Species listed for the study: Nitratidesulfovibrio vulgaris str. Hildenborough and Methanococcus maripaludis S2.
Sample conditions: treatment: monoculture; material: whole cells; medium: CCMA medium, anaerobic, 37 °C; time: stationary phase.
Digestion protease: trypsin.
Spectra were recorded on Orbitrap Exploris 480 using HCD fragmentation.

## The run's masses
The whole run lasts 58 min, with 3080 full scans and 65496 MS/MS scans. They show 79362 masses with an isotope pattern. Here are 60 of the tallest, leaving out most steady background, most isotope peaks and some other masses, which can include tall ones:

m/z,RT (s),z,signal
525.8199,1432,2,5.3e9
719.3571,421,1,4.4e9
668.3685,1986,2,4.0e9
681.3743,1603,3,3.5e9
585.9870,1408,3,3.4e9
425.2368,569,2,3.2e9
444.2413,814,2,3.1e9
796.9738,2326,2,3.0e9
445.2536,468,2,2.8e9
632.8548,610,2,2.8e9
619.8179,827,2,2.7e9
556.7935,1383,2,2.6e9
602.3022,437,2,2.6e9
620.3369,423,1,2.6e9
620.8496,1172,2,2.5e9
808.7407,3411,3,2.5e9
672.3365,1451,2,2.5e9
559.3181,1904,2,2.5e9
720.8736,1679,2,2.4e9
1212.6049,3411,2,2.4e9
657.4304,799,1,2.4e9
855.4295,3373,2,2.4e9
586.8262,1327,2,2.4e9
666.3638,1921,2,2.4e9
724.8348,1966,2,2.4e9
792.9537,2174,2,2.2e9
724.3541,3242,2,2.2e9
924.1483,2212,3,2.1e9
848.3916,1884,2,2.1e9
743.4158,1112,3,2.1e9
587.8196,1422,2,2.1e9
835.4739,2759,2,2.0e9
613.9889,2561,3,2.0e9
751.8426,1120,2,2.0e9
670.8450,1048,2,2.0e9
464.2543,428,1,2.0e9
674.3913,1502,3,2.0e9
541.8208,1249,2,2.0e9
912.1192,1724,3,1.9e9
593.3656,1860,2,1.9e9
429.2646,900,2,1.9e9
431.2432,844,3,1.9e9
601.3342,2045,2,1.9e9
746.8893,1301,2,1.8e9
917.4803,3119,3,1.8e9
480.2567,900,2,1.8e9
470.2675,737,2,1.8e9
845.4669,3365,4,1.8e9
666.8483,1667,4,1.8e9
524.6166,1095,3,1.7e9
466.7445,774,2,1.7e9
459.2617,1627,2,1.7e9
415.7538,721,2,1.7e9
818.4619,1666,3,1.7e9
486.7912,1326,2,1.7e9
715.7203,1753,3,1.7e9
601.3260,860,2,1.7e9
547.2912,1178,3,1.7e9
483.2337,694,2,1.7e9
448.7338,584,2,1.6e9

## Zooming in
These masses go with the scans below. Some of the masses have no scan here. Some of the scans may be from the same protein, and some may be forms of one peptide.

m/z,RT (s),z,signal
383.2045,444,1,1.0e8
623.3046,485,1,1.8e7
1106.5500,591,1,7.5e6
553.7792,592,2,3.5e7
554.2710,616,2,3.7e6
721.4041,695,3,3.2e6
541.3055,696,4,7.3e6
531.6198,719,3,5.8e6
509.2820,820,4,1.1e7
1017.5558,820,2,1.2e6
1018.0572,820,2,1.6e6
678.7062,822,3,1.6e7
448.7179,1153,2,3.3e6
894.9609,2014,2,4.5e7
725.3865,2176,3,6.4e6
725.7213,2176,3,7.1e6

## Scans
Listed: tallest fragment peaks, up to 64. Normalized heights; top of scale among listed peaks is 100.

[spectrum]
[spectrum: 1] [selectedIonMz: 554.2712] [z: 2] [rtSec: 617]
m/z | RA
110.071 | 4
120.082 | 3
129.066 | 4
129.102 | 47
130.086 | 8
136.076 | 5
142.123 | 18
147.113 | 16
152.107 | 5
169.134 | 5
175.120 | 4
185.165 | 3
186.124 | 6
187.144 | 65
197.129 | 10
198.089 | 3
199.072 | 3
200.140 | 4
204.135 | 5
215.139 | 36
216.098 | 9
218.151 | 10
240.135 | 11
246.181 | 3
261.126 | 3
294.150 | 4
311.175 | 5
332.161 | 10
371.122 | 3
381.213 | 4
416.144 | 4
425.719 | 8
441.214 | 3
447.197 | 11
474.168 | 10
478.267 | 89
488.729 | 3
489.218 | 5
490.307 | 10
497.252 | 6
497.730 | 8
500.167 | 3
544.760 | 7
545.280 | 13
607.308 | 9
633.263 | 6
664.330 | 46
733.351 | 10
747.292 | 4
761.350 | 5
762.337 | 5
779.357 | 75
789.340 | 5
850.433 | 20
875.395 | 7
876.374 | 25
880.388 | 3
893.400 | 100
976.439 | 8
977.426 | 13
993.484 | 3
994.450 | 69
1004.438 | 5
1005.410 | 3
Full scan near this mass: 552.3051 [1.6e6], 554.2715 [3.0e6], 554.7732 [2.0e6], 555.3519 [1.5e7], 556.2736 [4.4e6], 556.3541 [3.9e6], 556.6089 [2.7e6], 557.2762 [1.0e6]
Rank 1: ITNN(deam)GEPYAK
Estimated probability: 99%
What each peak is: 147.113 is y1; 218.151 is y2; 381.213 is y3; 478.267 is y4; 607.308 is y5; 664.330 is y6; 779.357 is y7; 893.400 is y8; 994.450 is y9; 497.730 is y9^2; 215.139 is b2; 129.102 is y1-H2O; 130.086 is y1-NH3; 200.140 is y2-H2O; 761.350 is y7-H2O; 762.337 is y7-NH3; 875.395 is y8-H2O; 876.374 is y8-NH3; 976.439 is y9-H2O; 977.426 is y9-NH3; 488.729 is y9-H2O^2; 489.218 is y9-NH3^2; 197.129 is b2-H2O; 311.175 is b3-H2O; 187.144 is a2; 198.089 is internal TN-H2O; 216.098 is internal TN; 261.126 is internal PY; 332.161 is internal PYA; 416.144 is internal NN(deam)GE; 136.076 is immonium Y

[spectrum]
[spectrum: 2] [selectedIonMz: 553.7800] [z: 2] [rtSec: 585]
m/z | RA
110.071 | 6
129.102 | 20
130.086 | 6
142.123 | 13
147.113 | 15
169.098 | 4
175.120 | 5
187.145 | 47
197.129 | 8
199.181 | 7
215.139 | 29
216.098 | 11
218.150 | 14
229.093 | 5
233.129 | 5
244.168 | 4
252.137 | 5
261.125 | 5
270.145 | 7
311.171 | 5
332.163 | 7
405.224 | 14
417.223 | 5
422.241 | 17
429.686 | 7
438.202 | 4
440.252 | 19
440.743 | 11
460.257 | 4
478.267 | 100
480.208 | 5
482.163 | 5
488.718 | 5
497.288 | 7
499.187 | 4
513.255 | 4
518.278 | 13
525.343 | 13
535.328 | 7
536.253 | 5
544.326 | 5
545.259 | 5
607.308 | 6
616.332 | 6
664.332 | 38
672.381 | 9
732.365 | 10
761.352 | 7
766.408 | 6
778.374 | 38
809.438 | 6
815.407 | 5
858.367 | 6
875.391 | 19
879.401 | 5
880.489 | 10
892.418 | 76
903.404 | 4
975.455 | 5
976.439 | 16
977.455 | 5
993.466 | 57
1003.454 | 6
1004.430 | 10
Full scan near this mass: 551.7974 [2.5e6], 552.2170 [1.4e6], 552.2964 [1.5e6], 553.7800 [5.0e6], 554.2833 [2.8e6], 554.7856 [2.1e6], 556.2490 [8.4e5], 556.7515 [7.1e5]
Against scan 1, the neutral mass is about 0.98 Da lighter. Recurring here: scan 1's b2, y1, y2, y4, y5 and y6. Shifted by that mass: scan 1's y7 to 778.374, y8 to 892.418, y9 to 993.466.
Rank 1: ITNNGEPYAK
Estimated probability: 99%
What each peak is: 147.113 is y1; 218.150 is y2; 478.267 is y4; 607.308 is y5; 664.332 is y6; 778.374 is y7; 892.418 is y8; 993.466 is y9; 215.139 is b2; 129.102 is y1-H2O; 130.086 is y1-NH3; 460.257 is y4-H2O; 761.352 is y7-NH3; 875.391 is y8-NH3; 438.202 is y8-NH3^2; 975.455 is y9-H2O; 976.439 is y9-NH3; 488.718 is y9-NH3^2; 197.129 is b2-H2O; 311.171 is b3-H2O; 187.145 is a2; 216.098 is internal TN; 229.093 is internal NN; 233.129 is internal PY-CO; 261.125 is internal PY; 332.163 is internal PYA

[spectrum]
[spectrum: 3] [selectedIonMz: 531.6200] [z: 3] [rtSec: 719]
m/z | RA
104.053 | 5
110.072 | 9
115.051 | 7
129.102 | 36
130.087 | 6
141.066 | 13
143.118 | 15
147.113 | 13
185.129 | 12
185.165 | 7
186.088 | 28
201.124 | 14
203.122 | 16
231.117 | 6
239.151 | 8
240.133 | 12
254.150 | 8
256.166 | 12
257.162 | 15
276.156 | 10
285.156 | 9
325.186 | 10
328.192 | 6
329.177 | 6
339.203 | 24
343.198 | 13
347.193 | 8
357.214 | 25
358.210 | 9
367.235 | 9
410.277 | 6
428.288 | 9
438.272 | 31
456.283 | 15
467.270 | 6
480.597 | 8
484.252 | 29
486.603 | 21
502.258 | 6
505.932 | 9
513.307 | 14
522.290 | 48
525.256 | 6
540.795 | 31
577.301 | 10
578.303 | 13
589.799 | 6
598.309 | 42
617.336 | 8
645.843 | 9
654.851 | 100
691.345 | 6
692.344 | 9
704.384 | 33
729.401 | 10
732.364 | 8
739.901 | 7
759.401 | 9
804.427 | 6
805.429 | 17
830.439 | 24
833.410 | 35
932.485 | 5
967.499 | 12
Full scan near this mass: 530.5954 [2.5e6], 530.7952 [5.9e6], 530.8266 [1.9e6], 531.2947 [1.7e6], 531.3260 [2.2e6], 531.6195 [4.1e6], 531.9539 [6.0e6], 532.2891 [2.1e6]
Rank 1: GGAVLDIHAEKGSPNK
Estimated probability: 99%
What each peak is: 147.113 is y1; 358.210 is y3; 502.258 is y5; 759.401 is y7; 830.439 is y8; 967.499 is y9; 484.252 is y9^2; 540.795 is y10^2; 598.309 is y11^2; 654.851 is y12^2; 704.384 is y13^2; 739.901 is y14^2; 115.051 is b2; 186.088 is b3; 285.156 is b4; 129.102 is y1-H2O; 130.087 is y1-NH3; 589.799 is y11-NH3^2; 645.843 is y12-H2O^2; 257.162 is a4; 110.072 is immonium H
Likely co-fragmented peptide: MVTDSQGGLR/2 at m/z 532.27, with 231.117 is b2; 617.336 is y6; 732.364 is y7; 833.410 is y8; 932.485 is y9

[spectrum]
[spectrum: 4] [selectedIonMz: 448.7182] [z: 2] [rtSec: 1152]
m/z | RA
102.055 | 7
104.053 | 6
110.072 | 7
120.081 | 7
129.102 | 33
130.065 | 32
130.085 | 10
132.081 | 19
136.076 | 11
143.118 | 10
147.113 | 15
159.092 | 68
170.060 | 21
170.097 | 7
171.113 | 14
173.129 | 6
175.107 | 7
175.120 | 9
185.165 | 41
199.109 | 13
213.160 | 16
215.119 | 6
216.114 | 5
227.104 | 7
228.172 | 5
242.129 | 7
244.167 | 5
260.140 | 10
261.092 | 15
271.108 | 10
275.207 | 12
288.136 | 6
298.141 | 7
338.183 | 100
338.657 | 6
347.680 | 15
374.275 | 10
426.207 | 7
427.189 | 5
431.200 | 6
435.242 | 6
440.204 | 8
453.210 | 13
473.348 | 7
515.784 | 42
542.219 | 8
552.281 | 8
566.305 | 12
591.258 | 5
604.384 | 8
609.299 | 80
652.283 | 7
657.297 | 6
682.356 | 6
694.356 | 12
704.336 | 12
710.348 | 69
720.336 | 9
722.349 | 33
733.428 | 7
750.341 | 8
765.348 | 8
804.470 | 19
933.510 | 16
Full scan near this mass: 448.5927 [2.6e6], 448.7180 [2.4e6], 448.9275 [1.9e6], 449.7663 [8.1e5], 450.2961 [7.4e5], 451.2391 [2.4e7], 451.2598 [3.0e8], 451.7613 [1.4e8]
Rank 1: WTGVDYR
Estimated probability: 99%
What each peak is: 175.120 is y1; 338.183 is y2; 453.210 is y3; 552.281 is y4; 609.299 is y5; 710.348 is y6; 288.136 is b2; 426.207 is b4-H2O; 260.140 is a2; 440.204 is parent-NH3^2; 136.076 is immonium Y; 159.092 is immonium W
Likely co-fragmented peptide: LVTPEAEMVVKK/3 at m/z 448.59, with 147.113 is y1; 213.160 is b2; 275.207 is y2; 374.275 is y3; 473.348 is y4; 604.384 is y5; 733.428 is y6; 804.470 is y7; 933.510 is y8

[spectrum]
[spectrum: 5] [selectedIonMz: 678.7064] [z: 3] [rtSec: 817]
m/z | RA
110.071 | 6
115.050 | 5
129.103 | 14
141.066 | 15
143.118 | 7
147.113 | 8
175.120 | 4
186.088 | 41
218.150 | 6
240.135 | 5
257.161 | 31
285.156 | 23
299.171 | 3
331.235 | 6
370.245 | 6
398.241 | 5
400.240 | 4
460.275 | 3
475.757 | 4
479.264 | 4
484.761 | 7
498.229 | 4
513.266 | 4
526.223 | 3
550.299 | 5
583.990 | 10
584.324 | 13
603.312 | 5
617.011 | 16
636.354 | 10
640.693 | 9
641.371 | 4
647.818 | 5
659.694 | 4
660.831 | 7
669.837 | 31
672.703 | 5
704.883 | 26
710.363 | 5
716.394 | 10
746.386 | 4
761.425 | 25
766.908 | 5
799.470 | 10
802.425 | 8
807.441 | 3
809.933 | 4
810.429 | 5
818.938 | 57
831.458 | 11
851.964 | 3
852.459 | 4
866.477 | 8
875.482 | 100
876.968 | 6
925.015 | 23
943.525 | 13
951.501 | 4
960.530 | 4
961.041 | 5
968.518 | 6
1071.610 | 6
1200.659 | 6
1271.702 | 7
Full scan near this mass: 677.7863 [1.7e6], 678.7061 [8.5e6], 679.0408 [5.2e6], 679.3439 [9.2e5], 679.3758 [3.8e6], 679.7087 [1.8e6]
Against scan 3, the neutral mass is about 441.26 Da heavier. Recurring here: that scan's b2, b3, b4 and y1. Shifted by that mass, divided by the ion's charge: that scan's y3 to 799.470 (y7 here), y5 to 943.525 (y9 here), y7 to 1200.659 (y11 here), y8 to 1271.702 (y12 here), y9^2 to 704.883 (y13^2 here).
Rank 1: GGAVLDIHAEKGSPNKELAK
Estimated probability: 99%
What each peak is: 147.113 is y1; 218.150 is y2; 331.235 is y3; 460.275 is y4; 799.470 is y7; 400.240 is y7^2; 943.525 is y9; 1071.610 is y10; 1200.659 is y11; 1271.702 is y12; 636.354 is y12^2; 704.883 is y13^2; 761.425 is y14^2; 818.938 is y15^2; 875.482 is y16^2; 925.015 is y17^2; 617.011 is y17^3; 960.530 is y18^2; 640.693 is y18^3; 659.694 is y19^3; 115.050 is b2; 186.088 is b3; 285.156 is b4; 398.241 is b5; 513.266 is b6; 129.103 is y1-H2O; 809.933 is y15-H2O^2; 810.429 is y15-NH3^2; 866.477 is y16-H2O^2; 257.161 is a4; 370.245 is a5; 672.703 is parent-H2O^3; 479.264 is internal LDIH; 110.071 is immonium H

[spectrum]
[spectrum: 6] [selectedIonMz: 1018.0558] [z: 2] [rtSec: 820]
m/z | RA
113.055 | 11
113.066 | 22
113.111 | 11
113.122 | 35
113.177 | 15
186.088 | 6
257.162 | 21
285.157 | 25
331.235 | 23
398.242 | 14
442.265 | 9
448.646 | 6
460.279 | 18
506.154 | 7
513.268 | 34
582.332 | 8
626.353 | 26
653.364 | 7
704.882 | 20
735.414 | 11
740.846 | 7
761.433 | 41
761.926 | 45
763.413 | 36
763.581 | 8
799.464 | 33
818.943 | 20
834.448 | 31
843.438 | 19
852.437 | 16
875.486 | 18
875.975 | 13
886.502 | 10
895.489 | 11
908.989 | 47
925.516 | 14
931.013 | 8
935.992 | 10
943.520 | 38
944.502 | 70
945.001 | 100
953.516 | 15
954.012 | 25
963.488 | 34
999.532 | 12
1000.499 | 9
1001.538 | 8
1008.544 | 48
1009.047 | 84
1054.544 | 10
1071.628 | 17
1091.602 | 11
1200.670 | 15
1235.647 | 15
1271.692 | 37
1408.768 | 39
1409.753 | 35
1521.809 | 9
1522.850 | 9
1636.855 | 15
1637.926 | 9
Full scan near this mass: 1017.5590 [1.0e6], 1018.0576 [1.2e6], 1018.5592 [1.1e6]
Rank 1: GGAVLDIHAEKGSPNKELAK at M+1
Estimated probability: 99%
What each peak is: 331.235 is y3; 460.279 is y4; 799.464 is y7; 886.502 is y8; 943.520 is y9; 1071.628 is y10; 1200.670 is y11; 1271.692 is y12; 1408.768 is y13; 704.882 is y13^2; 1521.809 is y14; 761.433 is y14^2; 1636.855 is y15; 818.943 is y15^2; 875.486 is y16^2; 186.088 is b3; 285.157 is b4; 398.242 is b5; 513.268 is b6; 626.353 is b7; 763.413 is b8; 834.448 is b9; 963.488 is b10; 1091.602 is b11; 1235.647 is b13; 852.437 is b17^2; 908.989 is b18^2; 944.502 is b19^2; 442.265 is y4-H2O; 925.516 is y9-H2O; 843.438 is b17-H2O^2; 935.992 is b19-NH3^2; 257.162 is a4; 735.414 is a8; 1008.544 is parent-H2O^2; 1009.047 is parent-NH3^2; 653.364 is internal PNKELA; 945.001 is b19^2 M+1

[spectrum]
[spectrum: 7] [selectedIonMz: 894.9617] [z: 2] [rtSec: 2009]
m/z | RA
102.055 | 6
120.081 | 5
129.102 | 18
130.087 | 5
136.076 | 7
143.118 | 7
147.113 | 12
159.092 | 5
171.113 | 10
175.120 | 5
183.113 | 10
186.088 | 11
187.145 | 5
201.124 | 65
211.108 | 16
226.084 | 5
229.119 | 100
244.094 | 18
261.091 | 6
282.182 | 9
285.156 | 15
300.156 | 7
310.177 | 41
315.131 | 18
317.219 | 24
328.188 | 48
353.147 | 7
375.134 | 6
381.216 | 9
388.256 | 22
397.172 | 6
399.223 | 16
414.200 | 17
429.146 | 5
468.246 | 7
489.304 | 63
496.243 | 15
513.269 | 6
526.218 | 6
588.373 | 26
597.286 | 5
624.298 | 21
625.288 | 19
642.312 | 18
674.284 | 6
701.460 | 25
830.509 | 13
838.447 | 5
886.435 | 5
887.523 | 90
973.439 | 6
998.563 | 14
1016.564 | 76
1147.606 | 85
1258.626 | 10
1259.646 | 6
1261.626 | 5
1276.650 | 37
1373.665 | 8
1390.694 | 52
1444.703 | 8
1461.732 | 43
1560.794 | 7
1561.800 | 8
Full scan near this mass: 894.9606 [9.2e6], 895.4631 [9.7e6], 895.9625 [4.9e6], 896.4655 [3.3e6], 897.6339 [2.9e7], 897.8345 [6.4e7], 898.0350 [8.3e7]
Rank 1: EVVANEMEGELVTAGLK
Estimated probability: 99%
What each peak is: 147.113 is y1; 317.219 is y3; 388.256 is y4; 489.304 is y5; 588.373 is y6; 701.460 is y7; 887.523 is y9; 1016.564 is y10; 1147.606 is y11; 1276.650 is y12; 1390.694 is y13; 1461.732 is y14; 1560.794 is y15; 229.119 is b2; 328.188 is b3; 399.223 is b4; 513.269 is b5; 642.312 is b6; 129.102 is y1-H2O; 130.087 is y1-NH3; 998.563 is y10-H2O; 1373.665 is y13-NH3; 1444.703 is y14-NH3; 211.108 is b2-H2O; 310.177 is b3-H2O; 381.216 is b4-H2O; 496.243 is b5-NH3; 624.298 is b6-H2O; 625.288 is b6-NH3; 102.055 is a1; 201.124 is a2; 143.118 is internal VA-CO; 171.113 is internal VA; 186.088 is internal AN; 226.084 is internal NE-H2O; 244.094 is internal NE; 261.091 is internal EM; 285.156 is internal VAN; 300.156 is internal GEL; 315.131 is internal ANE; 375.134 is internal NEM; 414.200 is internal VANE; 1561.800 is y15 M+1

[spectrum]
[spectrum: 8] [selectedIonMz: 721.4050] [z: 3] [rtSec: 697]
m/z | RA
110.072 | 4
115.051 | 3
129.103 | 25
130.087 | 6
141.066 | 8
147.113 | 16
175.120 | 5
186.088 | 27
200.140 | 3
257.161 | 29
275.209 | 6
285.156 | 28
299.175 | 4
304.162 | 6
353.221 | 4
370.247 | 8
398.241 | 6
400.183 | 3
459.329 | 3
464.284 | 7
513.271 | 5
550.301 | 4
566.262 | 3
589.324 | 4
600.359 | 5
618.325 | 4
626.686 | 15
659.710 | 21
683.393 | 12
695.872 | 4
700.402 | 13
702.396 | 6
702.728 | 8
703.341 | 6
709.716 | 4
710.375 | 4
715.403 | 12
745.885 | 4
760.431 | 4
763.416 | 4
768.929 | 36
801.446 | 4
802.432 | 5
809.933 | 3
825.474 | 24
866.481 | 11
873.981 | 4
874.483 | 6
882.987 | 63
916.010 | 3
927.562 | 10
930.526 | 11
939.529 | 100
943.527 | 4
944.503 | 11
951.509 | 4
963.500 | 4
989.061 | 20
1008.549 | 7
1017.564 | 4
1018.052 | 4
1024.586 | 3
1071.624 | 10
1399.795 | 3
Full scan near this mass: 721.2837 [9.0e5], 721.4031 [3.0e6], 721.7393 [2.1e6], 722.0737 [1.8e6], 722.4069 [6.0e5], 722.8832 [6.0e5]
Against scan 5, this peptide measures about 128.10 Da heavier. Shared peaks include that scan's b2, b3, b4, b5, b6 and y1. Moved by the same mass, divided by the ion's charge: that scan's y3 to 459.329 (y4 here), y7 to 927.562 (y8 here), y7^2 to 464.284 (y8^2 here), y9 to 1071.624 (y10 here), y12 to 1399.795 (y13 here).
Rank 1: GGAVLDIHAEKGSPNKELAKK
Estimated probability: 99%
What each peak is: 147.113 is y1; 275.209 is y2; 459.329 is y4; 927.562 is y8; 464.284 is y8^2; 1071.624 is y10; 600.359 is y11^2; 1399.795 is y13; 700.402 is y13^2; 768.929 is y14^2; 825.474 is y15^2; 882.987 is y16^2; 939.529 is y17^2; 989.061 is y18^2; 659.710 is y18^3; 1024.586 is y19^2; 683.393 is y19^3; 702.396 is y20^3; 115.051 is b2; 186.088 is b3; 285.156 is b4; 398.241 is b5; 513.271 is b6; 763.416 is b8; 963.500 is b10; 618.325 is b13^2; 944.503 is b19^2; 1008.549 is b20^2; 129.103 is y1-H2O; 130.087 is y1-NH3; 873.981 is y16-H2O^2; 874.483 is y16-NH3^2; 930.526 is y17-H2O^2; 257.161 is a4; 370.247 is a5; 715.403 is parent-H2O^3; 200.140 is internal AK; 110.072 is immonium H; 702.728 is y20^3 M+1

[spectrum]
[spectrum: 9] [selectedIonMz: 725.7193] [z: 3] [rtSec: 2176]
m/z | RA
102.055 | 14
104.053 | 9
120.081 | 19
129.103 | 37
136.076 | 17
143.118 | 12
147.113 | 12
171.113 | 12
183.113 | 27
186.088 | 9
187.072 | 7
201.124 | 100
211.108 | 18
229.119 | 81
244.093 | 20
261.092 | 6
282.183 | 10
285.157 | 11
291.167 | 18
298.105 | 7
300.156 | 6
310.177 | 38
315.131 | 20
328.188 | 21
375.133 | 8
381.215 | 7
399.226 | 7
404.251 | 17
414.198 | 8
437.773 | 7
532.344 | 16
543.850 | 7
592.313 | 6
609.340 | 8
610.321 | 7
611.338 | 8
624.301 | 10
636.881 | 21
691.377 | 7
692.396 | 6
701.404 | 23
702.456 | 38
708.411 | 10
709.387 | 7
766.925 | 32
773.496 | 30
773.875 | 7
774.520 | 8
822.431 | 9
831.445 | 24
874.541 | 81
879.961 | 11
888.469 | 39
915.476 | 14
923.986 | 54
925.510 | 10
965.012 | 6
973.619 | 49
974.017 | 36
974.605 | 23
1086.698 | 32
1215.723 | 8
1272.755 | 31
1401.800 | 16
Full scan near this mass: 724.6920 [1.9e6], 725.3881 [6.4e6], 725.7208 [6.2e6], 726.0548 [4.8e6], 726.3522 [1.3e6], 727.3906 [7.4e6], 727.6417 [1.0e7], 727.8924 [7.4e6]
Rank 1: EVVANEMEGELVTAGLKIGSK at M+1
Estimated probability: 99%
What each peak is: 147.113 is y1; 291.167 is y3; 404.251 is y4; 532.344 is y5; 702.456 is y7; 773.496 is y8; 874.541 is y9; 437.773 is y9^2; 1086.698 is y11; 543.850 is y11^2; 1272.755 is y13; 636.881 is y13^2; 1401.800 is y14; 701.404 is y14^2; 766.925 is y15^2; 831.445 is y16^2; 888.469 is y17^2; 923.986 is y18^2; 229.119 is b2; 328.188 is b3; 399.226 is b4; 129.103 is y1-H2O; 692.396 is y14-H2O^2; 879.961 is y17-NH3^2; 915.476 is y18-NH3^2; 965.012 is y19-NH3^2; 211.108 is b2-H2O; 310.177 is b3-H2O; 381.215 is b4-H2O; 624.301 is b6-H2O; 102.055 is a1; 201.124 is a2; 143.118 is internal VA-CO; 171.113 is internal VA; 186.088 is internal AN; 187.072 is internal EG; 244.093 is internal NE; 261.092 is internal EM; 285.157 is internal VAN; 300.156 is internal GEL; 315.131 is internal ANE; 375.133 is internal NEM; 414.198 is internal VANE; 104.053 is immonium M

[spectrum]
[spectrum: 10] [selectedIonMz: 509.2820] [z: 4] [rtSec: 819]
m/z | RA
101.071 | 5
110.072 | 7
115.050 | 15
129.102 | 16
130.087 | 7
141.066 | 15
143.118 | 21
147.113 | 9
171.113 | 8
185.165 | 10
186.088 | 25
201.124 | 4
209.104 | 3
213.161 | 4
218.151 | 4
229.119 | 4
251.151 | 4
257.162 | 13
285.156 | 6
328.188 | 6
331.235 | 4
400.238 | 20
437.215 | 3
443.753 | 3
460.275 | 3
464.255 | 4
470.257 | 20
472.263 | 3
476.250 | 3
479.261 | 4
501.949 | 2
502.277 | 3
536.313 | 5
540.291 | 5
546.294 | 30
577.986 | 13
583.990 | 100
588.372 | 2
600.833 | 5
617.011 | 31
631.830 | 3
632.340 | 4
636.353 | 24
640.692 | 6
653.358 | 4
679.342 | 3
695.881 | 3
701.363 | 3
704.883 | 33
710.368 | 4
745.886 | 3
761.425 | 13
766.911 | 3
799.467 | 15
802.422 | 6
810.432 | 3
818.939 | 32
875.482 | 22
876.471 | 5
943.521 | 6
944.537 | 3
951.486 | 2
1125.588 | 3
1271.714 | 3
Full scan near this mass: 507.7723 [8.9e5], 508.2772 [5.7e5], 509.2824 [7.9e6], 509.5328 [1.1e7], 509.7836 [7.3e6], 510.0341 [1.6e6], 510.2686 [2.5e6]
The same neutral mass as scan 5, at another charge and at about the same time. Shared peaks include that scan's y9, y12^2, y13^2, y14^2, y15^2, y16^2, y17^3 and y18^3.
Rank 1: GGAVLDIHAEKGSPNKELAK
Estimated probability: 99%
What each peak is: 147.113 is y1; 218.151 is y2; 331.235 is y3; 460.275 is y4; 588.372 is y5; 799.467 is y7; 400.238 is y7^2; 443.753 is y8^2; 943.521 is y9; 472.263 is y9^2; 536.313 is y10^2; 600.833 is y11^2; 636.353 is y12^2; 704.883 is y13^2; 470.257 is y13^3; 761.425 is y14^2; 818.939 is y15^2; 875.482 is y16^2; 583.990 is y16^3; 617.011 is y17^3; 640.692 is y18^3; 115.050 is b2; 186.088 is b3; 285.156 is b4; 546.294 is b11^2; 129.102 is y1-H2O; 130.087 is y1-NH3; 201.124 is y2-NH3; 695.881 is y13-H2O^2; 810.432 is y15-NH3^2; 257.162 is a4; 143.118 is internal AV-CO; 171.113 is internal AV; 185.165 is internal VL-CO; 209.104 is internal HA; 213.161 is internal VL; 229.119 is internal LD; 251.151 is internal IH; 328.188 is internal VLD; 437.215 is internal DIHA; 479.261 is internal LDIH; 110.072 is immonium H

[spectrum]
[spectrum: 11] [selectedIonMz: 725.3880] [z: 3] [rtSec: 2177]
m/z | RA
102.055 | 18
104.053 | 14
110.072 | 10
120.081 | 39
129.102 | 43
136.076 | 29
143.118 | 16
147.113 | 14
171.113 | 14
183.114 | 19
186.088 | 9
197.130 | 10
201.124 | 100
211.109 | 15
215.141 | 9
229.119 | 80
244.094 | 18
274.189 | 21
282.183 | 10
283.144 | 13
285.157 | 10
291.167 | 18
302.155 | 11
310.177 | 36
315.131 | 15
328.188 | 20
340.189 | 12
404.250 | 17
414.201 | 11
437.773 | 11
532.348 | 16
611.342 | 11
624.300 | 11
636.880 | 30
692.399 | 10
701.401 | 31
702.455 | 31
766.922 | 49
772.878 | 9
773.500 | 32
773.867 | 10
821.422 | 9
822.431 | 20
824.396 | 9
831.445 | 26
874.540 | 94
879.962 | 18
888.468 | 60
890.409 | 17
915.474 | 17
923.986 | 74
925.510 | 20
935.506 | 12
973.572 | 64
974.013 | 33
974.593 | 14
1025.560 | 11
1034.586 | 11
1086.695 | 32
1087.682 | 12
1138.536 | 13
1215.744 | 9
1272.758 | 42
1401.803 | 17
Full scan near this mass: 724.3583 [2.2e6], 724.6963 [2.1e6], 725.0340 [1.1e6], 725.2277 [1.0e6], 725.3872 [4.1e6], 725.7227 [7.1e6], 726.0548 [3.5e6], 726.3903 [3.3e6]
Relative to scan 7, this peptide measures about 385.23 Da heavier. The peaks in common include scan 7's b2, b3 and y1. Moved by the same mass: that scan's y3 to 702.455 (y7 here), y4 to 773.500 (y8 here), y5 to 874.540 (y9 here), y7 to 1086.695 (y11 here), y9 to 1272.758 (y13 here).
Rank 1: EVVANEMEGELVTAGLKIGSK
Estimated probability: 99%
What each peak is: 147.113 is y1; 291.167 is y3; 404.250 is y4; 532.348 is y5; 702.455 is y7; 773.500 is y8; 874.540 is y9; 437.773 is y9^2; 1086.695 is y11; 1215.744 is y12; 1272.758 is y13; 636.880 is y13^2; 1401.803 is y14; 701.401 is y14^2; 766.922 is y15^2; 831.445 is y16^2; 888.468 is y17^2; 923.986 is y18^2; 229.119 is b2; 328.188 is b3; 129.102 is y1-H2O; 692.399 is y14-H2O^2; 822.431 is y16-H2O^2; 879.962 is y17-NH3^2; 915.474 is y18-NH3^2; 211.109 is b2-H2O; 310.177 is b3-H2O; 624.300 is b6-H2O; 102.055 is a1; 201.124 is a2; 143.118 is internal VA-CO; 171.113 is internal VA; 186.088 is internal AN; 244.094 is internal NE; 285.157 is internal VAN; 315.131 is internal ANE; 414.201 is internal VANE; 104.053 is immonium M

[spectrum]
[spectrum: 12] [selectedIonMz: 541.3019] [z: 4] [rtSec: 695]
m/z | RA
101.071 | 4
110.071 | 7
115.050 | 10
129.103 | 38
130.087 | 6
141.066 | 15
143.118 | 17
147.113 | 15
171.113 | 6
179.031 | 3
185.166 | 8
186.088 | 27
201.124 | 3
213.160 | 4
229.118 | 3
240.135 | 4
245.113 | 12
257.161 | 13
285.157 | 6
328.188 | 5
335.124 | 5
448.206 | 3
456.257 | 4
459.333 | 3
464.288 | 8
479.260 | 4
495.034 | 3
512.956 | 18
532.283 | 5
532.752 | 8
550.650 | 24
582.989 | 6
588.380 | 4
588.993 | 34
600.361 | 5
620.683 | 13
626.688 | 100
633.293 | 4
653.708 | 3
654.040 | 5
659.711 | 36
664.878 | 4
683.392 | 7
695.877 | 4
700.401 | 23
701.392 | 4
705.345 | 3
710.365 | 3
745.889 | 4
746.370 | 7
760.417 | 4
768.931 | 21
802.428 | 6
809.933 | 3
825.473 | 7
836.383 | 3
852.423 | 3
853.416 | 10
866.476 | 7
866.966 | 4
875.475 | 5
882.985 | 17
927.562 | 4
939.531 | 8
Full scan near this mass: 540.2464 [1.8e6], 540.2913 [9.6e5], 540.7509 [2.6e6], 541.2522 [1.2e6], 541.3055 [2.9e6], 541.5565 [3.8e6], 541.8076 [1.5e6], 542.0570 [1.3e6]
The same neutral mass as scan 8, at another charge and at about the same time. Shared peaks include that scan's y11^2, y13^2, y14^2, y15^2, y16^2, y17^2, y18^3 and y19^3.
Rank 1: GGAVLDIHAEKGSPNKELAKK
Estimated probability: 90%
What each peak is: 147.113 is y1; 459.333 is y4; 927.562 is y8; 464.288 is y8^2; 600.361 is y11^2; 664.878 is y12^2; 700.401 is y13^2; 768.931 is y14^2; 512.956 is y14^3; 825.473 is y15^2; 550.650 is y15^3; 882.985 is y16^2; 588.993 is y16^3; 939.531 is y17^2; 626.688 is y17^3; 659.711 is y18^3; 495.034 is y18^4; 683.392 is y19^3; 115.050 is b2; 186.088 is b3; 285.157 is b4; 129.103 is y1-H2O; 130.087 is y1-NH3; 760.417 is y14-NH3^2; 257.161 is a4; 143.118 is internal AV-CO; 171.113 is internal AV; 185.166 is internal VL-CO; 201.124 is internal LD-CO; 213.160 is internal VL; 229.118 is internal LD; 328.188 is internal VLD; 479.260 is internal LDIH; 110.071 is immonium H

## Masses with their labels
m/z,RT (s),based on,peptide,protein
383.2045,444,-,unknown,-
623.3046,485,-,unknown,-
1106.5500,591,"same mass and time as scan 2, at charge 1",ITNNGEPYAK,Conserved hypothetical archaeal protein (Q6LXX3)
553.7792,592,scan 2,ITNNGEPYAK,Conserved hypothetical archaeal protein (Q6LXX3)
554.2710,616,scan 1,ITNN(deam)GEPYAK,Conserved hypothetical archaeal protein (Q6LXX3)
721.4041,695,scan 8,GGAVLDIHAEKGSPNKELAKK,Conserved hypothetical archaeal protein (Q6LXX3)
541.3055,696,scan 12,GGAVLDIHAEKGSPNKELAKK,Conserved hypothetical archaeal protein (Q6LXX3)
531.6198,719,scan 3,GGAVLDIHAEKGSPNK,Conserved hypothetical archaeal protein (Q6LXX3)
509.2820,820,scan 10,GGAVLDIHAEKGSPNKELAK,Conserved hypothetical archaeal protein (Q6LXX3)
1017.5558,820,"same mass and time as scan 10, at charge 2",GGAVLDIHAEKGSPNKELAK,Conserved hypothetical archaeal protein (Q6LXX3)
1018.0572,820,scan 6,GGAVLDIHAEKGSPNKELAK at M+1,Conserved hypothetical archaeal protein (Q6LXX3)
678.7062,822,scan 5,GGAVLDIHAEKGSPNKELAK,Conserved hypothetical archaeal protein (Q6LXX3)
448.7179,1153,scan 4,WTGVDYR,Conserved hypothetical archaeal protein (Q6LXX3)
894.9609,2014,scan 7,EVVANEMEGELVTAGLK,Conserved hypothetical archaeal protein (Q6LXX3)
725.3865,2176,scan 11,EVVANEMEGELVTAGLKIGSK,Conserved hypothetical archaeal protein (Q6LXX3)
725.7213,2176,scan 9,EVVANEMEGELVTAGLKIGSK at M+1,Conserved hypothetical archaeal protein (Q6LXX3)

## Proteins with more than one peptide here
- Scans 1, 2, 3, 4, 5, 6, 7, 8, 9, 10, 11 and 12: 7 peptides of Conserved hypothetical archaeal protein (MMP1223, Q6LXX3). These scans cover residues 208-235, 251-260 and 287-307 of its 492 residues.